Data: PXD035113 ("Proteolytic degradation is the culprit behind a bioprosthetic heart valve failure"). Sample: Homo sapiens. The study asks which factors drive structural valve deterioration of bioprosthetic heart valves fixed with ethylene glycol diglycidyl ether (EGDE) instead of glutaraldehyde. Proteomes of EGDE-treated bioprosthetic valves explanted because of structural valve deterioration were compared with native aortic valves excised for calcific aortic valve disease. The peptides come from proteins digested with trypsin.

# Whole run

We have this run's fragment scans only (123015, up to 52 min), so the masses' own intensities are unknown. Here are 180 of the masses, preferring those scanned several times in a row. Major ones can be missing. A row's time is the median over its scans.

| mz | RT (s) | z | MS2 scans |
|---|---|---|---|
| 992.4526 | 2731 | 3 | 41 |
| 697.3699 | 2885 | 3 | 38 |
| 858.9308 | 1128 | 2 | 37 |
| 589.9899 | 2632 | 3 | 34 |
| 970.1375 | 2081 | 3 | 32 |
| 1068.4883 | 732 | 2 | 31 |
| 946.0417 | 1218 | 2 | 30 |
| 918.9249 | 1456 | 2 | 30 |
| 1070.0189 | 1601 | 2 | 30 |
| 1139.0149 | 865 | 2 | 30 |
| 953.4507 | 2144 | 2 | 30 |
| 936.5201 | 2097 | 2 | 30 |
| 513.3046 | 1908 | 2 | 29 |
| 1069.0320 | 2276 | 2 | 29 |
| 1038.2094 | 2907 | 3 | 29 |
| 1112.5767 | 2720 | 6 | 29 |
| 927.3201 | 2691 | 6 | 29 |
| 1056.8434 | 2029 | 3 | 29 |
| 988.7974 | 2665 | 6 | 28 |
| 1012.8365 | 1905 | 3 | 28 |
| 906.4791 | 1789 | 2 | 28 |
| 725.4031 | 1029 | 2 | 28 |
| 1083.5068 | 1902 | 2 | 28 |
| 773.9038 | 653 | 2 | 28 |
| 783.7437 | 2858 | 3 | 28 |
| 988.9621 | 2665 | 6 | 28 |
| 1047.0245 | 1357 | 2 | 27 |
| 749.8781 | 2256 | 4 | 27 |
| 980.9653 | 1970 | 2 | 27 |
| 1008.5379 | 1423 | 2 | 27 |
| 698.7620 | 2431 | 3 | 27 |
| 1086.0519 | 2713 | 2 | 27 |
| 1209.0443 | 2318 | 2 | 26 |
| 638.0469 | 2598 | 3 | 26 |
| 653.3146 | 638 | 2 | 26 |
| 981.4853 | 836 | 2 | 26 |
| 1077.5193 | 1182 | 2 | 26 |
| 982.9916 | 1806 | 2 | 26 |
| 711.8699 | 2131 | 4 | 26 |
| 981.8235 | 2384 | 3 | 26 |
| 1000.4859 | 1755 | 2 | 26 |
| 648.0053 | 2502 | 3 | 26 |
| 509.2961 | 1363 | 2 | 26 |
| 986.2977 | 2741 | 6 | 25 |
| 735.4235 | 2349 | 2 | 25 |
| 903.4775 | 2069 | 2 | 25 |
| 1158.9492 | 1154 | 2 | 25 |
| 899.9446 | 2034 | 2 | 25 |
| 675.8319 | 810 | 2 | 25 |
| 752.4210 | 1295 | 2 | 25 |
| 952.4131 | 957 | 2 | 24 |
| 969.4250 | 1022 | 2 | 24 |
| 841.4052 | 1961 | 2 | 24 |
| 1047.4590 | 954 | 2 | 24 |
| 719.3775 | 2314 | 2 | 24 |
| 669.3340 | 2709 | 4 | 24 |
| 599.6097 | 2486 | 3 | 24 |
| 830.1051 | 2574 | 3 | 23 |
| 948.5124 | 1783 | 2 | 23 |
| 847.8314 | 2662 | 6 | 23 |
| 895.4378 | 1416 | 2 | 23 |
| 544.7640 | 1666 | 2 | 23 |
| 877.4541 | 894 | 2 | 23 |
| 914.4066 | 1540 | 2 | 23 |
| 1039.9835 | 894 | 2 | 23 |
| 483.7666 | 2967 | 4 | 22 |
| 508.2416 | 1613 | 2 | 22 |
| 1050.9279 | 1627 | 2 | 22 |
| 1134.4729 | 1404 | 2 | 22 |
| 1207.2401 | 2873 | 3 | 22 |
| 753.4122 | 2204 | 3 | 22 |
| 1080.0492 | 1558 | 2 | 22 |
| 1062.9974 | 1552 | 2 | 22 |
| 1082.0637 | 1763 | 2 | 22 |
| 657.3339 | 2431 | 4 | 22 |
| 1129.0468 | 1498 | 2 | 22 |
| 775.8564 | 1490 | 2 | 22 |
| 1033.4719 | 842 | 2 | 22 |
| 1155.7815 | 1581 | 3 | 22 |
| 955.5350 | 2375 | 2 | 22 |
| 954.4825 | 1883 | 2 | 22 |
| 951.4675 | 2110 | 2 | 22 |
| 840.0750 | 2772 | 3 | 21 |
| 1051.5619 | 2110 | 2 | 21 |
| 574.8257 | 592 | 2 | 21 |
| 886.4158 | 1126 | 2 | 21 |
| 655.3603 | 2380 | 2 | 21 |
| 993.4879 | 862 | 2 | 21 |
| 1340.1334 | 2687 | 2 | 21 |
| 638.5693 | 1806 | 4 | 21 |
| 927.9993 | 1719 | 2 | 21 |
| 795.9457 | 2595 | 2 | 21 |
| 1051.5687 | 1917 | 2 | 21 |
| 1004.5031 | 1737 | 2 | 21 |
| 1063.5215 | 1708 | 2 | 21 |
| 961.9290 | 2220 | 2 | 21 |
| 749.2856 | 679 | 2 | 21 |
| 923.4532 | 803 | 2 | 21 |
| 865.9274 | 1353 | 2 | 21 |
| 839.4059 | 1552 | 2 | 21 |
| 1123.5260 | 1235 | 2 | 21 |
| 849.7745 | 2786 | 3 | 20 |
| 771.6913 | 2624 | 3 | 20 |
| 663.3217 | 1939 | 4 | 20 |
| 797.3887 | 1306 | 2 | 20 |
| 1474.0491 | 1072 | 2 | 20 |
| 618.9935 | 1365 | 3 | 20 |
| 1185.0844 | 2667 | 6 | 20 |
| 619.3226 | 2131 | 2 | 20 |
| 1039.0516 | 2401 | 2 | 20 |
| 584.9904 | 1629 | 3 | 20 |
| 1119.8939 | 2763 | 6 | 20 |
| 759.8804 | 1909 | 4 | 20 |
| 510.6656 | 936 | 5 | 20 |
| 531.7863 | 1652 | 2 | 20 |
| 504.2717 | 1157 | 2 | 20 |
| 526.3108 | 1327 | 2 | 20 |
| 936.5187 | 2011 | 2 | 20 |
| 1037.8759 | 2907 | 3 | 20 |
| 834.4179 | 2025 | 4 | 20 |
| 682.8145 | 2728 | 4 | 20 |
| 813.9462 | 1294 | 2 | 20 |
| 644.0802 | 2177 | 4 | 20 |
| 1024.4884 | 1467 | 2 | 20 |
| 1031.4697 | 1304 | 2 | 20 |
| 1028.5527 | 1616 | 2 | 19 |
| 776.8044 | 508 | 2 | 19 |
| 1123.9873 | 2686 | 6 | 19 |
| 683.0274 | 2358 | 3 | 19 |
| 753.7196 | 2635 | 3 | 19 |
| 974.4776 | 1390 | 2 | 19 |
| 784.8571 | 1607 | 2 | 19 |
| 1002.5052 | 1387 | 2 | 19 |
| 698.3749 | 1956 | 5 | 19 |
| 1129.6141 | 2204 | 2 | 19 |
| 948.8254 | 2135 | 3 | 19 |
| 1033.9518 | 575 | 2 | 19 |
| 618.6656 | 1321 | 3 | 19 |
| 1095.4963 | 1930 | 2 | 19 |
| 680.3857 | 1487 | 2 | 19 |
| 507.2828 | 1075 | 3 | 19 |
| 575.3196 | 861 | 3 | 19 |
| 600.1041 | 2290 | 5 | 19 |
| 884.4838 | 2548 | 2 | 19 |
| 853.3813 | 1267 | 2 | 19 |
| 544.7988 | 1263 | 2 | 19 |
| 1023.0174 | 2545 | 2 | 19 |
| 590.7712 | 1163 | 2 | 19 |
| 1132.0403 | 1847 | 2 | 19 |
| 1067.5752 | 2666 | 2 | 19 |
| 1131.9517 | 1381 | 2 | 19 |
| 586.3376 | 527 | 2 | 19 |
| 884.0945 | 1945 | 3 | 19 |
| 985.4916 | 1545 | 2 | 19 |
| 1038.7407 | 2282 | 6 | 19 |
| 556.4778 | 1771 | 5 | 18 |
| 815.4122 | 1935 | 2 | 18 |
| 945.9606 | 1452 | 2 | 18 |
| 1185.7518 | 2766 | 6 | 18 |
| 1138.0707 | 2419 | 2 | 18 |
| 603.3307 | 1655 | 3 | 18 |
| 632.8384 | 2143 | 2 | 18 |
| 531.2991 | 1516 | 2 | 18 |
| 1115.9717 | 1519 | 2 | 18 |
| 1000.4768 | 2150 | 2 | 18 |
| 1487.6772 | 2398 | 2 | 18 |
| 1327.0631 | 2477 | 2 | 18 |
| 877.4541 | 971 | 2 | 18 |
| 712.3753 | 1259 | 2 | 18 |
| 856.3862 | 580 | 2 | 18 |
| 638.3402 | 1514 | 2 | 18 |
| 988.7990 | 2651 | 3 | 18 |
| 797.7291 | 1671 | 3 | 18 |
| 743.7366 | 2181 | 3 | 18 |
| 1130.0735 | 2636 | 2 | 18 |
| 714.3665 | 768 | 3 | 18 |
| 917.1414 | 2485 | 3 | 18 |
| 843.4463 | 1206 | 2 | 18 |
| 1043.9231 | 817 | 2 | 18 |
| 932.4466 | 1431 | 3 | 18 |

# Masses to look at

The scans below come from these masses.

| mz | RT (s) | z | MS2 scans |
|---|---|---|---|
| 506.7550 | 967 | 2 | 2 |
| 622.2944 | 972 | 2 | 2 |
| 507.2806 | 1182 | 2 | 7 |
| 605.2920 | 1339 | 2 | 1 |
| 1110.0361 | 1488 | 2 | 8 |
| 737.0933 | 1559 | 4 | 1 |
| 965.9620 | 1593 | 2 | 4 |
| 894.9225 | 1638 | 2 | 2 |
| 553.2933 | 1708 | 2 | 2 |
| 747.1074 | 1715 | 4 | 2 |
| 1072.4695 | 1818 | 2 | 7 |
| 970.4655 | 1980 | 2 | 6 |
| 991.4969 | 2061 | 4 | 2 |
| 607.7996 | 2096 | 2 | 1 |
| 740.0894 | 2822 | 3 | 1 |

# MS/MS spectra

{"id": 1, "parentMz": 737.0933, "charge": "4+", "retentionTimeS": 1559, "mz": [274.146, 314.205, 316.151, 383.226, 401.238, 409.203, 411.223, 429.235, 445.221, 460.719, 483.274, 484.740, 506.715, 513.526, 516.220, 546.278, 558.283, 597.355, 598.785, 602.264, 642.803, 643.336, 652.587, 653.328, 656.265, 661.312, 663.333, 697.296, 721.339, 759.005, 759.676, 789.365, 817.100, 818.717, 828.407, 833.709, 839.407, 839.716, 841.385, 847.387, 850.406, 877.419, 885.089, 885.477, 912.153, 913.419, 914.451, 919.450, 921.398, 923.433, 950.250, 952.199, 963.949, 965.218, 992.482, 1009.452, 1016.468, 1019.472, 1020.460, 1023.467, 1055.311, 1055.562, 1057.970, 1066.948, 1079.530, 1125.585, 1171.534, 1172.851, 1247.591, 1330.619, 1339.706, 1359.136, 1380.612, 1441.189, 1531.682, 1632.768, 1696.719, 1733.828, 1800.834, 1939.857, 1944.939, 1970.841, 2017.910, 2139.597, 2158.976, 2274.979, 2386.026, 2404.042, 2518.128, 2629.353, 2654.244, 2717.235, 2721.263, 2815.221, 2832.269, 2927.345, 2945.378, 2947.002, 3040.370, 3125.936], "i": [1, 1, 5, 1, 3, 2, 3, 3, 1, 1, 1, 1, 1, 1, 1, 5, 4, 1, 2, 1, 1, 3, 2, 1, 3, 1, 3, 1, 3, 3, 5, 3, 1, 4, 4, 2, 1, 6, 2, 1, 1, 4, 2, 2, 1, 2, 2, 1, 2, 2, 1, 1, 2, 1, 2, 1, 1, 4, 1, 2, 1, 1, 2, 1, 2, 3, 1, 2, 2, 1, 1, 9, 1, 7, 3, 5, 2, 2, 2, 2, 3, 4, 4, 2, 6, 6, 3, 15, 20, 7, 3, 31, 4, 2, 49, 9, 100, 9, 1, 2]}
What each peak is: 546.28 y4, 661.31 y5, 789.37 y6, 1019.47 y8, 1247.59 y10, 1531.68 y12, 1023.47 y16++, 2274.98 y18, 759.01 y18+++, 2404.04 y19, 839.72 y20+++, 877.42 y21+++, 2717.24 y22, 1359.14 y22++, 2832.27 y23, 316.15 b3, 429.24 b4, 963.95 b16++, 1330.62 y11-CH4SO, 2386.03 y19-H2O, 2815.22 y23-NH3, 411.22 b4-H2O, 841.39 b14-NH3++, 401.24 a4
Suggested sequence: IDSLLENDRQ[+0.9840]QTHM[+15.9949]LDVMQDHFSR (0.40); else IDSLLENDRQQ[+0.9840]THM[+15.9949]LDVMQDHFSR (0.35); else IDSLLEN[+0.9840]DRQQTHM[+15.9949]LDVMQDHFSR (0.15)
The peaks do not settle the modification site.

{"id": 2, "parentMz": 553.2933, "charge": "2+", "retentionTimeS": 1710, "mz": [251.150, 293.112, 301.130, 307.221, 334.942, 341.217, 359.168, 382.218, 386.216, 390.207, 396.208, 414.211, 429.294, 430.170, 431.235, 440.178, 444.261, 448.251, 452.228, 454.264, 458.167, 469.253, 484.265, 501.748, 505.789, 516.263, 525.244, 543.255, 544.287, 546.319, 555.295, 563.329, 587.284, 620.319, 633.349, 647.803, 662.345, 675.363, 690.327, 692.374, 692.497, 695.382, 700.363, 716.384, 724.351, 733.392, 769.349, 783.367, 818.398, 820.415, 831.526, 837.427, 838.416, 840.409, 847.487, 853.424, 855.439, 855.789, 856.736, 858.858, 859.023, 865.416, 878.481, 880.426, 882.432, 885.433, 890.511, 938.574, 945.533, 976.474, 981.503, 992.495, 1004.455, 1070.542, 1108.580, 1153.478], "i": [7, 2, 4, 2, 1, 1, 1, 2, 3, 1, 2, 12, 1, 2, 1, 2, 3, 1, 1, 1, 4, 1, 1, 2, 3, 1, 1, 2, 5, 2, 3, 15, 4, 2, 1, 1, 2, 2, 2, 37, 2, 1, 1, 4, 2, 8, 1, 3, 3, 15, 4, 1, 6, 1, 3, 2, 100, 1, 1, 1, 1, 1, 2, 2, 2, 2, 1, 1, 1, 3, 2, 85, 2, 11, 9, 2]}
What each peak is: 563.33 y4, 692.37 y5, 855.44 y6, 992.50 y7, 251.15 b2, 414.21 b3, 543.26 b4, 690.33 b5, 837.43 y6-H2O, 838.42 y6-NH3, 396.21 b3-H2O, 525.24 b4-H2O, 386.22 a3, 544.29 p-H2O++, 293.11 internal-YE, 301.13 internal-HY, 430.17 internal-HYE, 440.18 internal-YEF
Suggested sequence: LHYEFLQR (0.98)

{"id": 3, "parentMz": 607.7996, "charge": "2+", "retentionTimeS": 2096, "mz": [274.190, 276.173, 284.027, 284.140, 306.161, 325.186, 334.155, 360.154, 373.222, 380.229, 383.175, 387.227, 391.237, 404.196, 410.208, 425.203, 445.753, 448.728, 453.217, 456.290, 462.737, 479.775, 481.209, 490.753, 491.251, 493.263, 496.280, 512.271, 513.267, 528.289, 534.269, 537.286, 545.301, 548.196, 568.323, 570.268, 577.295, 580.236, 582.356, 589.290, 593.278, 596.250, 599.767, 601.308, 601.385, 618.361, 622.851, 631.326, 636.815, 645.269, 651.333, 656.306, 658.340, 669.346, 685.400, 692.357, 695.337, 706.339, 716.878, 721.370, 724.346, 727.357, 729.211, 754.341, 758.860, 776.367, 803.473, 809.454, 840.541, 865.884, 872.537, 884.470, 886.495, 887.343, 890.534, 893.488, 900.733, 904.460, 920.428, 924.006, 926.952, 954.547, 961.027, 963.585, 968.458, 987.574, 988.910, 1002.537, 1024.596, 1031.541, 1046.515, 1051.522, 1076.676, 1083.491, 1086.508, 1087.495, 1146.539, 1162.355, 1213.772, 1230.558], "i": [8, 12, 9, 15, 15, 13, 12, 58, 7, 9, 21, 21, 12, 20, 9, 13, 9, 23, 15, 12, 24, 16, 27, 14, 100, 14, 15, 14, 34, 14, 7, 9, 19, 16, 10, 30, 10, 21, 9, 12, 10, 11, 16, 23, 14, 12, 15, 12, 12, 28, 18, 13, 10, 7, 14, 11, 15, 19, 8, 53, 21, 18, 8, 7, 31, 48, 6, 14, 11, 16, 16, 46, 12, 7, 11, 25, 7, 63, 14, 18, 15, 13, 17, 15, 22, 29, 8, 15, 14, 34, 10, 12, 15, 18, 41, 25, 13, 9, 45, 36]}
What each peak is: 491.25 y4, 776.37 y7, 904.46 y8, 1051.52 y9, 724.35 b6, 968.46 b8, 1083.49 b9, 706.34 b6-H2O
Suggested sequence: YFKPGMPFDL (0.99)

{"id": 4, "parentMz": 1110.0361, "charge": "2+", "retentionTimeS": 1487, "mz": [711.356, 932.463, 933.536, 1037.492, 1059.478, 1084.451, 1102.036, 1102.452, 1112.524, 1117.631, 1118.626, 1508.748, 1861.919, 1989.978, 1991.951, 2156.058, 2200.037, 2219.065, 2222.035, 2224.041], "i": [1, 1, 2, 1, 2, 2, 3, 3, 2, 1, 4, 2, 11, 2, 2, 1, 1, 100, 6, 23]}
What each peak is: 1508.75 y12, 711.36 b6, 1084.45 b9, 1117.63 y9-H2O, 2219.07 p
Suggested sequence: SQKGYFDEEDVLYNISRR (0.60)

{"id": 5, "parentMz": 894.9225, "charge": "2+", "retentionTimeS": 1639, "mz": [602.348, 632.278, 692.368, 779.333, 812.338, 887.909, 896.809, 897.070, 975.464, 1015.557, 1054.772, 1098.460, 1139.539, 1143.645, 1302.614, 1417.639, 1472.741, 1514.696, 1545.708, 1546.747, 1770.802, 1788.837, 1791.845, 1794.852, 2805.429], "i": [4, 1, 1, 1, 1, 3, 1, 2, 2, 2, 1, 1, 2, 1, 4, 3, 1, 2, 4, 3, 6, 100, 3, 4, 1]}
What each peak is: 692.37 y6, 1139.54 y10, 1302.61 y11, 1417.64 y12, 1545.71 y13, 779.33 b6, 1514.70 b13, 632.28 b5-H2O, 1788.84 p
Suggested sequence: GWKDYENGFGNFVQK (0.90)

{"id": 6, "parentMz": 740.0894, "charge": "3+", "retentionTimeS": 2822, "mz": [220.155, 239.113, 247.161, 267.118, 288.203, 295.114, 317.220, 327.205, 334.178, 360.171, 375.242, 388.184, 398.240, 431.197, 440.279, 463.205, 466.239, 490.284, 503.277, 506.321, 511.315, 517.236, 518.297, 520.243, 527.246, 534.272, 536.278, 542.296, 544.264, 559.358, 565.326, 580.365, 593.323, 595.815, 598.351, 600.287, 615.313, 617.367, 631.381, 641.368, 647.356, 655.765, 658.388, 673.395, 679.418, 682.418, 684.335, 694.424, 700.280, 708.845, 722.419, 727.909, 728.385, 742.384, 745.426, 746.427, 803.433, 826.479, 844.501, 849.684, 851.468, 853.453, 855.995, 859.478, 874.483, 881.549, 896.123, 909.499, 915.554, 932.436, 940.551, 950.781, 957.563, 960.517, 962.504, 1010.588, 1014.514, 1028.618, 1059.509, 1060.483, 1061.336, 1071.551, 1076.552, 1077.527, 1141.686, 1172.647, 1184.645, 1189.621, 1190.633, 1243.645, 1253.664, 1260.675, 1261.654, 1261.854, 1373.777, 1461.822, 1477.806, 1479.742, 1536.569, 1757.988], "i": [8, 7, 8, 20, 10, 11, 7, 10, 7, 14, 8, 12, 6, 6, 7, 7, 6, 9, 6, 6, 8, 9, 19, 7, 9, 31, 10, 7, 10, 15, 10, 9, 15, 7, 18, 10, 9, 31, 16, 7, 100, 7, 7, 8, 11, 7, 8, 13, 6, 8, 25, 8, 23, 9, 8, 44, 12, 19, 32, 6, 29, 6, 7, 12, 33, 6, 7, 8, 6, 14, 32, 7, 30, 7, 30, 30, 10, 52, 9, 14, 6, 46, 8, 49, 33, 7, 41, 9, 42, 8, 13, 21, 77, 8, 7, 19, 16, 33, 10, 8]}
What each peak is: nothing assigned
Suggested sequence: none found
Some peaks fit a peptide that may have been co-isolated: VFSLAVNLIAIDSQVLC[+57.0215]GAVK, 3+, precursor 739.75. Ions: 317.22 y3, 334.18 b3, 518.30 b5, 534.27 y5, 617.37 b6, 647.36 y6, 746.43 y7, 874.48 y8, 1028.62 b10, 1189.62 y11

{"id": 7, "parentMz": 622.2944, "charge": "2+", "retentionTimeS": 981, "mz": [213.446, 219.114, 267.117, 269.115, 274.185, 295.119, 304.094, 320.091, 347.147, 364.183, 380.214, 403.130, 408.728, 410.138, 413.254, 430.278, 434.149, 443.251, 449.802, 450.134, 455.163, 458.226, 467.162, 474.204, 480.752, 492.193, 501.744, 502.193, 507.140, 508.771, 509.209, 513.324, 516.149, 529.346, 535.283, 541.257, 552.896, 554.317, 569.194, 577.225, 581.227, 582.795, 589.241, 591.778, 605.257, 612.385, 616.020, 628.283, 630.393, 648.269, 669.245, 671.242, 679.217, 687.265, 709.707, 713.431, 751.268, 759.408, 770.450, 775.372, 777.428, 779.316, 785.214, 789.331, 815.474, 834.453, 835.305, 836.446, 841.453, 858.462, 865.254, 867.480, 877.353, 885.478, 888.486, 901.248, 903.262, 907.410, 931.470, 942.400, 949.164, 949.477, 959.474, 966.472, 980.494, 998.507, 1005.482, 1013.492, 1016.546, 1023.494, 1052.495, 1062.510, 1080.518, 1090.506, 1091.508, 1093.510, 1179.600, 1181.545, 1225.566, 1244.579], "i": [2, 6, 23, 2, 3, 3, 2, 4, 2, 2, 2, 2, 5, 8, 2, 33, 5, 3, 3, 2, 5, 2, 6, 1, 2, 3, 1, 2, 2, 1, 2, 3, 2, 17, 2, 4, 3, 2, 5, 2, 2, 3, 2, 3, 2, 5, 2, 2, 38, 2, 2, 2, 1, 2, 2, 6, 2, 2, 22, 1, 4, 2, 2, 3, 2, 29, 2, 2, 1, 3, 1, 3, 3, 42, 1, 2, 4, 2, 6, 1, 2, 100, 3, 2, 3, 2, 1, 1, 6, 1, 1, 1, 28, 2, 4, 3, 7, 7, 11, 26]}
What each peak is: 274.19 y2, 430.28 y4, 529.35 y5, 630.39 y6, 777.43 y7, 834.45 y8, 949.48 y9, 1080.52 y10, 410.14 b3, 467.16 b4, 413.25 y4-NH3, 612.39 y6-H2O, 713.43 y7-CH4SO, 380.21 y7-H2O++, 770.45 y8-CH4SO, 408.73 y8-H2O++, 885.48 y9-CH4SO, 931.47 y9-H2O, 1062.51 y10-H2O, 267.12 a2, 304.09 internal-MDG, 320.09 internal-DGM[+15.9949]
Suggested sequence: YMDGM[+15.9949]TVGVVR (0.99)

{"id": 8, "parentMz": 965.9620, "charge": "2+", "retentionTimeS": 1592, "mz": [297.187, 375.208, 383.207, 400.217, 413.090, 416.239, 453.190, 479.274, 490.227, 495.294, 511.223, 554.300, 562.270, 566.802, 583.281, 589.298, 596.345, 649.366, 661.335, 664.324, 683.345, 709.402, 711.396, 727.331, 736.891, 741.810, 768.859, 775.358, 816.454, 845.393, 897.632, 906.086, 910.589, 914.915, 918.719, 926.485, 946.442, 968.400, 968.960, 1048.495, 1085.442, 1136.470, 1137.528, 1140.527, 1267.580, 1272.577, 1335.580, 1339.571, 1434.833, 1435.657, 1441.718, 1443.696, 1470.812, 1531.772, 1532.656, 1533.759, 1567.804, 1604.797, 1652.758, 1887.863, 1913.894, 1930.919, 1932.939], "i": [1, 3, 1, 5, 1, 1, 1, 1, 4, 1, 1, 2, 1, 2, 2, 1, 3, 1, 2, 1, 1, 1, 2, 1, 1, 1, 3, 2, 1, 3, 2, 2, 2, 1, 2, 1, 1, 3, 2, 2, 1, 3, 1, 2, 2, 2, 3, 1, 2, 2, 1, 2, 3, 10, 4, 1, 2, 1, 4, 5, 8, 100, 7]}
What each peak is: 490.23 y4, 589.30 y5, 775.36 y7, 1136.47 y10, 1335.58 y12, 845.39 y16++, 400.22 b4, 596.35 b6, 926.49 b9, 1441.72 b14, 649.37 b7-H2O, 1930.92 p
Suggested sequence: LQGTPVAQMTEDAVDAER (0.90)

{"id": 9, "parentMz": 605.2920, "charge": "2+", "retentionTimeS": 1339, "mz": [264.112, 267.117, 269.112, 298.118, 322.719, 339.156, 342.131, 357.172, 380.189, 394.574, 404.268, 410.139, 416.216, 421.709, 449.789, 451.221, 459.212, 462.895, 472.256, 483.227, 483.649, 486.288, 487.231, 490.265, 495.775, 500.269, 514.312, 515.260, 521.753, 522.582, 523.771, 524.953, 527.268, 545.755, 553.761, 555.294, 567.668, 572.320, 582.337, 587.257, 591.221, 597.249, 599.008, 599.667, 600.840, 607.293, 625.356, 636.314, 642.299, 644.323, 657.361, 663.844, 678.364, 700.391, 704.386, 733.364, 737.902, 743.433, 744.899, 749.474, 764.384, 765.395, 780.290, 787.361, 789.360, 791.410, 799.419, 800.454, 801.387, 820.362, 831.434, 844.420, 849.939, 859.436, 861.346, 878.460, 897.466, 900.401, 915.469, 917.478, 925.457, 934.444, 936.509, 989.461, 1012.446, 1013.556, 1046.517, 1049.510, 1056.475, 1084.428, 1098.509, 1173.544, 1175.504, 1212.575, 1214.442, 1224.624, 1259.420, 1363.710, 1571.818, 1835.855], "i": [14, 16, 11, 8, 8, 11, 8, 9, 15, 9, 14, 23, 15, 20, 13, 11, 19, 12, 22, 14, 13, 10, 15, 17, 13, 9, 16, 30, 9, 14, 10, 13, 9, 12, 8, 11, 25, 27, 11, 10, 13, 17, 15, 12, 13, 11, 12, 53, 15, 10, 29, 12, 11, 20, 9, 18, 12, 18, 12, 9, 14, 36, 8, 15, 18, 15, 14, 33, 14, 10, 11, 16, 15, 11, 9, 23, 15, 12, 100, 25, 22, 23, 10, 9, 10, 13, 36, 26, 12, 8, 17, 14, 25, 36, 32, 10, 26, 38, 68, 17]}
What each peak is: 743.43 y7, 800.45 y8, 915.47 y9, 1046.52 y10, 410.14 b3, 780.29 b7, 897.47 y9-H2O, 267.12 a2
Suggested sequence: YMDGMT[-18.0106]VGVVR (0.35)

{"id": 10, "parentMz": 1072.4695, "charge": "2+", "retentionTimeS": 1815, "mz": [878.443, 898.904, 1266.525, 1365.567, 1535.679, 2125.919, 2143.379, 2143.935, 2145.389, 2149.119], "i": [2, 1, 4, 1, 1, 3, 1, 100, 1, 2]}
What each peak is: 1266.53 y11, 1365.57 y12, 1535.68 y14, 2143.94 p
Suggested sequence: WYQMGIVSWGEGC[+57.0215]DRDGK (0.60)

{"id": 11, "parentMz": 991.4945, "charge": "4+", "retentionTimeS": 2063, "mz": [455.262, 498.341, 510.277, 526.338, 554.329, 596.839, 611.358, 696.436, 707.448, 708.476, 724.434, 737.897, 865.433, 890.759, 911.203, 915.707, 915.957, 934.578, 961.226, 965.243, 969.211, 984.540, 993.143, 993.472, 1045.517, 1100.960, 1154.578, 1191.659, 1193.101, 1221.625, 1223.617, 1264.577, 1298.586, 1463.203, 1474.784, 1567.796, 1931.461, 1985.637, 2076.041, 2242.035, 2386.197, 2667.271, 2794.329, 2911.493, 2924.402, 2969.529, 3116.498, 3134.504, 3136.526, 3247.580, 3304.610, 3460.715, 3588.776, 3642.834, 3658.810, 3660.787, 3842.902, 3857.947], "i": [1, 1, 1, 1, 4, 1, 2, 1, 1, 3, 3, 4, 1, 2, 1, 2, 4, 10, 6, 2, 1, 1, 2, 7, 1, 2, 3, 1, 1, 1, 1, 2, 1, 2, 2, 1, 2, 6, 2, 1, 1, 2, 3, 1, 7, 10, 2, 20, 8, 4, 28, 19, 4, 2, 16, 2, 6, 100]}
What each peak is: nothing assigned
Suggested sequence: unidentified

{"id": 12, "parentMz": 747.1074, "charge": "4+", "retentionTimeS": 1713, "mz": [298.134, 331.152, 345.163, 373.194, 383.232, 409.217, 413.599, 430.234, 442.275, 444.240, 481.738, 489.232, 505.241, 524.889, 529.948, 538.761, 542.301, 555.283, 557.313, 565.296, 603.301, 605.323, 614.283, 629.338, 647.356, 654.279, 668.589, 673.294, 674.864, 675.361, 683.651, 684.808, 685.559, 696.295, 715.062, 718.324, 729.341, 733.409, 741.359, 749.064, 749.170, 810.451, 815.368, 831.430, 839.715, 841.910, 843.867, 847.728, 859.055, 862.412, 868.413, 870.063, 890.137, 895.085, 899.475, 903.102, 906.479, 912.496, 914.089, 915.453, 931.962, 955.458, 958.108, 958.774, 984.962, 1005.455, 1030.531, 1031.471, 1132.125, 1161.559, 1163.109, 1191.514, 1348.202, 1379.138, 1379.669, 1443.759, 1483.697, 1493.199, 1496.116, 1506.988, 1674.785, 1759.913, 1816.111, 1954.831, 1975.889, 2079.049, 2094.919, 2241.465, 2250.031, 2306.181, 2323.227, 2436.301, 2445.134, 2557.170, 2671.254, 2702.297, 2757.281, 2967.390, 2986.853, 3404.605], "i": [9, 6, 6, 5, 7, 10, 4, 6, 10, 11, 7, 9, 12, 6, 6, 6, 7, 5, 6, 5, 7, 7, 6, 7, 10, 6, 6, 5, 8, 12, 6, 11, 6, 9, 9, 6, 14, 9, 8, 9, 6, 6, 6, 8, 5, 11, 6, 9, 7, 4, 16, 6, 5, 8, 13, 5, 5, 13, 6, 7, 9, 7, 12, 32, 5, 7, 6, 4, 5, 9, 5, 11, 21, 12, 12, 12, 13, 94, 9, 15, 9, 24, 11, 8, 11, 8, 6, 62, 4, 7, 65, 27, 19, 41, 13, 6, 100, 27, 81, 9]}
What each peak is: 409.22 y3, 603.30 y4, 718.32 y5, 538.76 y8++, 1191.51 y9, 815.37 y19+++, 2557.17 y20, 2757.28 y22, 1379.14 y22++, 958.11 y23+++, 955.46 b16++, 298.13 b3-H2O, 2250.03 b19-H2O, 1493.20 p++
Suggested sequence: IDSLLENDRQQTHMLDVMQDH[+57.0215]FSR (0.35)

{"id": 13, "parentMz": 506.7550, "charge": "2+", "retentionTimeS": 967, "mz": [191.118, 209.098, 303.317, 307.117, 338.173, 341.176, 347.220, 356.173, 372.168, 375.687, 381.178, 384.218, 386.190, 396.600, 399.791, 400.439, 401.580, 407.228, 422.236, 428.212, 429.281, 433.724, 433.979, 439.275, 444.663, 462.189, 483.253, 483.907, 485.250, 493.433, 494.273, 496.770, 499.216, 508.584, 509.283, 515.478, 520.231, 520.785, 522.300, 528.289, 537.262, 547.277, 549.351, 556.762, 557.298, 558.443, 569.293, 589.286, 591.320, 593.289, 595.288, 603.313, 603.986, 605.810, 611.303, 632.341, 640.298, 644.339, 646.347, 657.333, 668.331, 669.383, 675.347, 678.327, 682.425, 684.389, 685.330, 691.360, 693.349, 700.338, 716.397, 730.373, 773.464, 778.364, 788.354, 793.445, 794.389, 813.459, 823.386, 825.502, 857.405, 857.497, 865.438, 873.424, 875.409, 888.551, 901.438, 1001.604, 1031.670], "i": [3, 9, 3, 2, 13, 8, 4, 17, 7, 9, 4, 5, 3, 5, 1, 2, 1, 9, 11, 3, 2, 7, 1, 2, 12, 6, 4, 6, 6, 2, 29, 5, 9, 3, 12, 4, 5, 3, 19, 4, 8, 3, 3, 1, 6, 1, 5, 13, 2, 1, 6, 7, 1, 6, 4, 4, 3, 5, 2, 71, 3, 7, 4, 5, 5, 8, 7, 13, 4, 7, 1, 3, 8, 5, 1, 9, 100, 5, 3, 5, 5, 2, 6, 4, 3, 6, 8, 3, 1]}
What each peak is: 494.27 y4, 657.33 y5, 794.39 y6, 865.44 y7, 356.17 b3, 640.30 y5-NH3, 191.12 a2, 372.17 internal-AHY
Suggested sequence: FAHYATFR (0.95)

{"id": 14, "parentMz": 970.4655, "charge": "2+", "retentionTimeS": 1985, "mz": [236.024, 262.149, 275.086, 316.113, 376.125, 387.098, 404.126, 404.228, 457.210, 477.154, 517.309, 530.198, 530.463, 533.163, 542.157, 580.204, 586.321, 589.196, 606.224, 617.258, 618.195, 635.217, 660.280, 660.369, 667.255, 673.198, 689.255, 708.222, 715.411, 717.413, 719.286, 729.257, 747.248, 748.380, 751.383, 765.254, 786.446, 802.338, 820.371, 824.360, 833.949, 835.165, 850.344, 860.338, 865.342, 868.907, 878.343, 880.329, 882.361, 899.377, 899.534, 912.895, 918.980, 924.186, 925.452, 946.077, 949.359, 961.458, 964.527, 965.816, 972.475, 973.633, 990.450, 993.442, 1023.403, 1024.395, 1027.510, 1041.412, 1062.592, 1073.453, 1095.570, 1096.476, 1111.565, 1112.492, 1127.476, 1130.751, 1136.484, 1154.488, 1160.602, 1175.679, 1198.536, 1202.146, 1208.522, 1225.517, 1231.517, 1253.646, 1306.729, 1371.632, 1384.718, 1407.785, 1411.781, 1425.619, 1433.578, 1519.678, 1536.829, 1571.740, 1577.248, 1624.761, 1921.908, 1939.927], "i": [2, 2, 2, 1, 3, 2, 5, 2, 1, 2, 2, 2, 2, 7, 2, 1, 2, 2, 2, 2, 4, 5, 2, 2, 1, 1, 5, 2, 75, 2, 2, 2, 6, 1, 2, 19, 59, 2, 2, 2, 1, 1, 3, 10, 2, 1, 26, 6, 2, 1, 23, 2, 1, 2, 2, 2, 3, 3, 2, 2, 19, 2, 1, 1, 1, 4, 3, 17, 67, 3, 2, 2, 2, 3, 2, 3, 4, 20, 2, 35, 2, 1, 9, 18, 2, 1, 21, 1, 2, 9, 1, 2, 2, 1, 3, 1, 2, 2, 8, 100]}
What each peak is: 262.15 y2, 404.23 y4, 517.31 y5, 715.41 y7, 786.45 y8, 899.53 y9, 1062.59 y10, 1175.68 y11, 1306.73 y12, 1407.79 y13, 1536.83 y14, 275.09 b3, 404.13 b4, 533.16 b5, 765.25 b7, 878.34 b8, 1041.41 b9, 1154.49 b10, 1225.52 b11, 747.25 b7-H2O, 860.34 b8-H2O, 1023.40 b9-H2O, 1024.40 b9-NH3, 1136.48 b10-H2O, 1519.68 b14-NH3, 850.34 a8, 961.46 p-H2O++, 1939.93 p, 316.11 internal-GEQ[+0.9840]
Suggested sequence: GC[+57.0215]GEQ[+0.9840]TMIYLAPTLAASR (0.99)

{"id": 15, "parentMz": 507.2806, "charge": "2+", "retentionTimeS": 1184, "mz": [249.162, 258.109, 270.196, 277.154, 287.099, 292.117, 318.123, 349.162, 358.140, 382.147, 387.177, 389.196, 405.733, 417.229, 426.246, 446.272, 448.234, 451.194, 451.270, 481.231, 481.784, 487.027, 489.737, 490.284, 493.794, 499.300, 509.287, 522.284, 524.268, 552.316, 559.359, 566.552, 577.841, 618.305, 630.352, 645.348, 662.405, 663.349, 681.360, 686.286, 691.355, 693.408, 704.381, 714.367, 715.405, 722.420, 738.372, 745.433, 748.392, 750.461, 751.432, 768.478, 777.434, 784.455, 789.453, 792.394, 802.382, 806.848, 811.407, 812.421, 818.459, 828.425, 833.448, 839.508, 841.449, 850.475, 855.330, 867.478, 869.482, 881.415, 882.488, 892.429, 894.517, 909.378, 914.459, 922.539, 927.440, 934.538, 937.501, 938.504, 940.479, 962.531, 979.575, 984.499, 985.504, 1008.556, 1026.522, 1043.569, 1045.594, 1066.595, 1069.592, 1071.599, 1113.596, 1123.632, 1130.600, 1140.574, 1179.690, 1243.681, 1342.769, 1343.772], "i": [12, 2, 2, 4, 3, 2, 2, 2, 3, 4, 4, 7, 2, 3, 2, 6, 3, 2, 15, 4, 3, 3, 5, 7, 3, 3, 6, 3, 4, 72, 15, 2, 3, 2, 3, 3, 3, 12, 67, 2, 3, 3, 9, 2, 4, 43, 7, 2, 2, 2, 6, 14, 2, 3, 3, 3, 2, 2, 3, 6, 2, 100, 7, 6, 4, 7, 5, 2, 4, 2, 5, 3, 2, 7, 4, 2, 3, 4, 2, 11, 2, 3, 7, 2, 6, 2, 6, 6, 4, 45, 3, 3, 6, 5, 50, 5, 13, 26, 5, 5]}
What each peak is: nothing assigned
Suggested sequence: unknown
Some peaks fit a peptide that may have been co-isolated: IYISGM[+15.9949]APRPSLAK, 3+, precursor 507.28. Ions: 277.15 b2, 768.48 y7, 839.51 y8, 1043.57 y10, 1130.60 y11, 1243.68 y12

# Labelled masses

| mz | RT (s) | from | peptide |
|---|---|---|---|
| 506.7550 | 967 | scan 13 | FAHYATFR |
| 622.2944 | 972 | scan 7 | YMDGM[+15.9949]TVGVVR |
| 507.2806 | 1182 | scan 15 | unknown |
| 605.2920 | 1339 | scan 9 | YMDGMT[-18.0106]VGVVR (only a guess) |
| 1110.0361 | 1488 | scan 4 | SQKGYFDEEDVLYNISRR (uncertain) |
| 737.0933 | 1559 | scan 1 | IDSLLENDRQ[+0.9840]QTHM[+15.9949]LDVMQDHFSR (site uncertain) |
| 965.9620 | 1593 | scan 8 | LQGTPVAQMTEDAVDAER |
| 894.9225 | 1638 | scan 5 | GWKDYENGFGNFVQK |
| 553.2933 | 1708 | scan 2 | LHYEFLQR |
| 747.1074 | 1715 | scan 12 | IDSLLENDRQQTHMLDVMQDH[+57.0215]FSR (only a guess) |
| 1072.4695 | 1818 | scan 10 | WYQMGIVSWGEGC[+57.0215]DRDGK (uncertain) |
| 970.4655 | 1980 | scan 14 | GC[+57.0215]GEQ[+0.9840]TMIYLAPTLAASR |
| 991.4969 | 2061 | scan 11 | unknown |
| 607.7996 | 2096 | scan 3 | YFKPGMPFDL |
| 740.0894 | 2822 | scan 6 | unknown |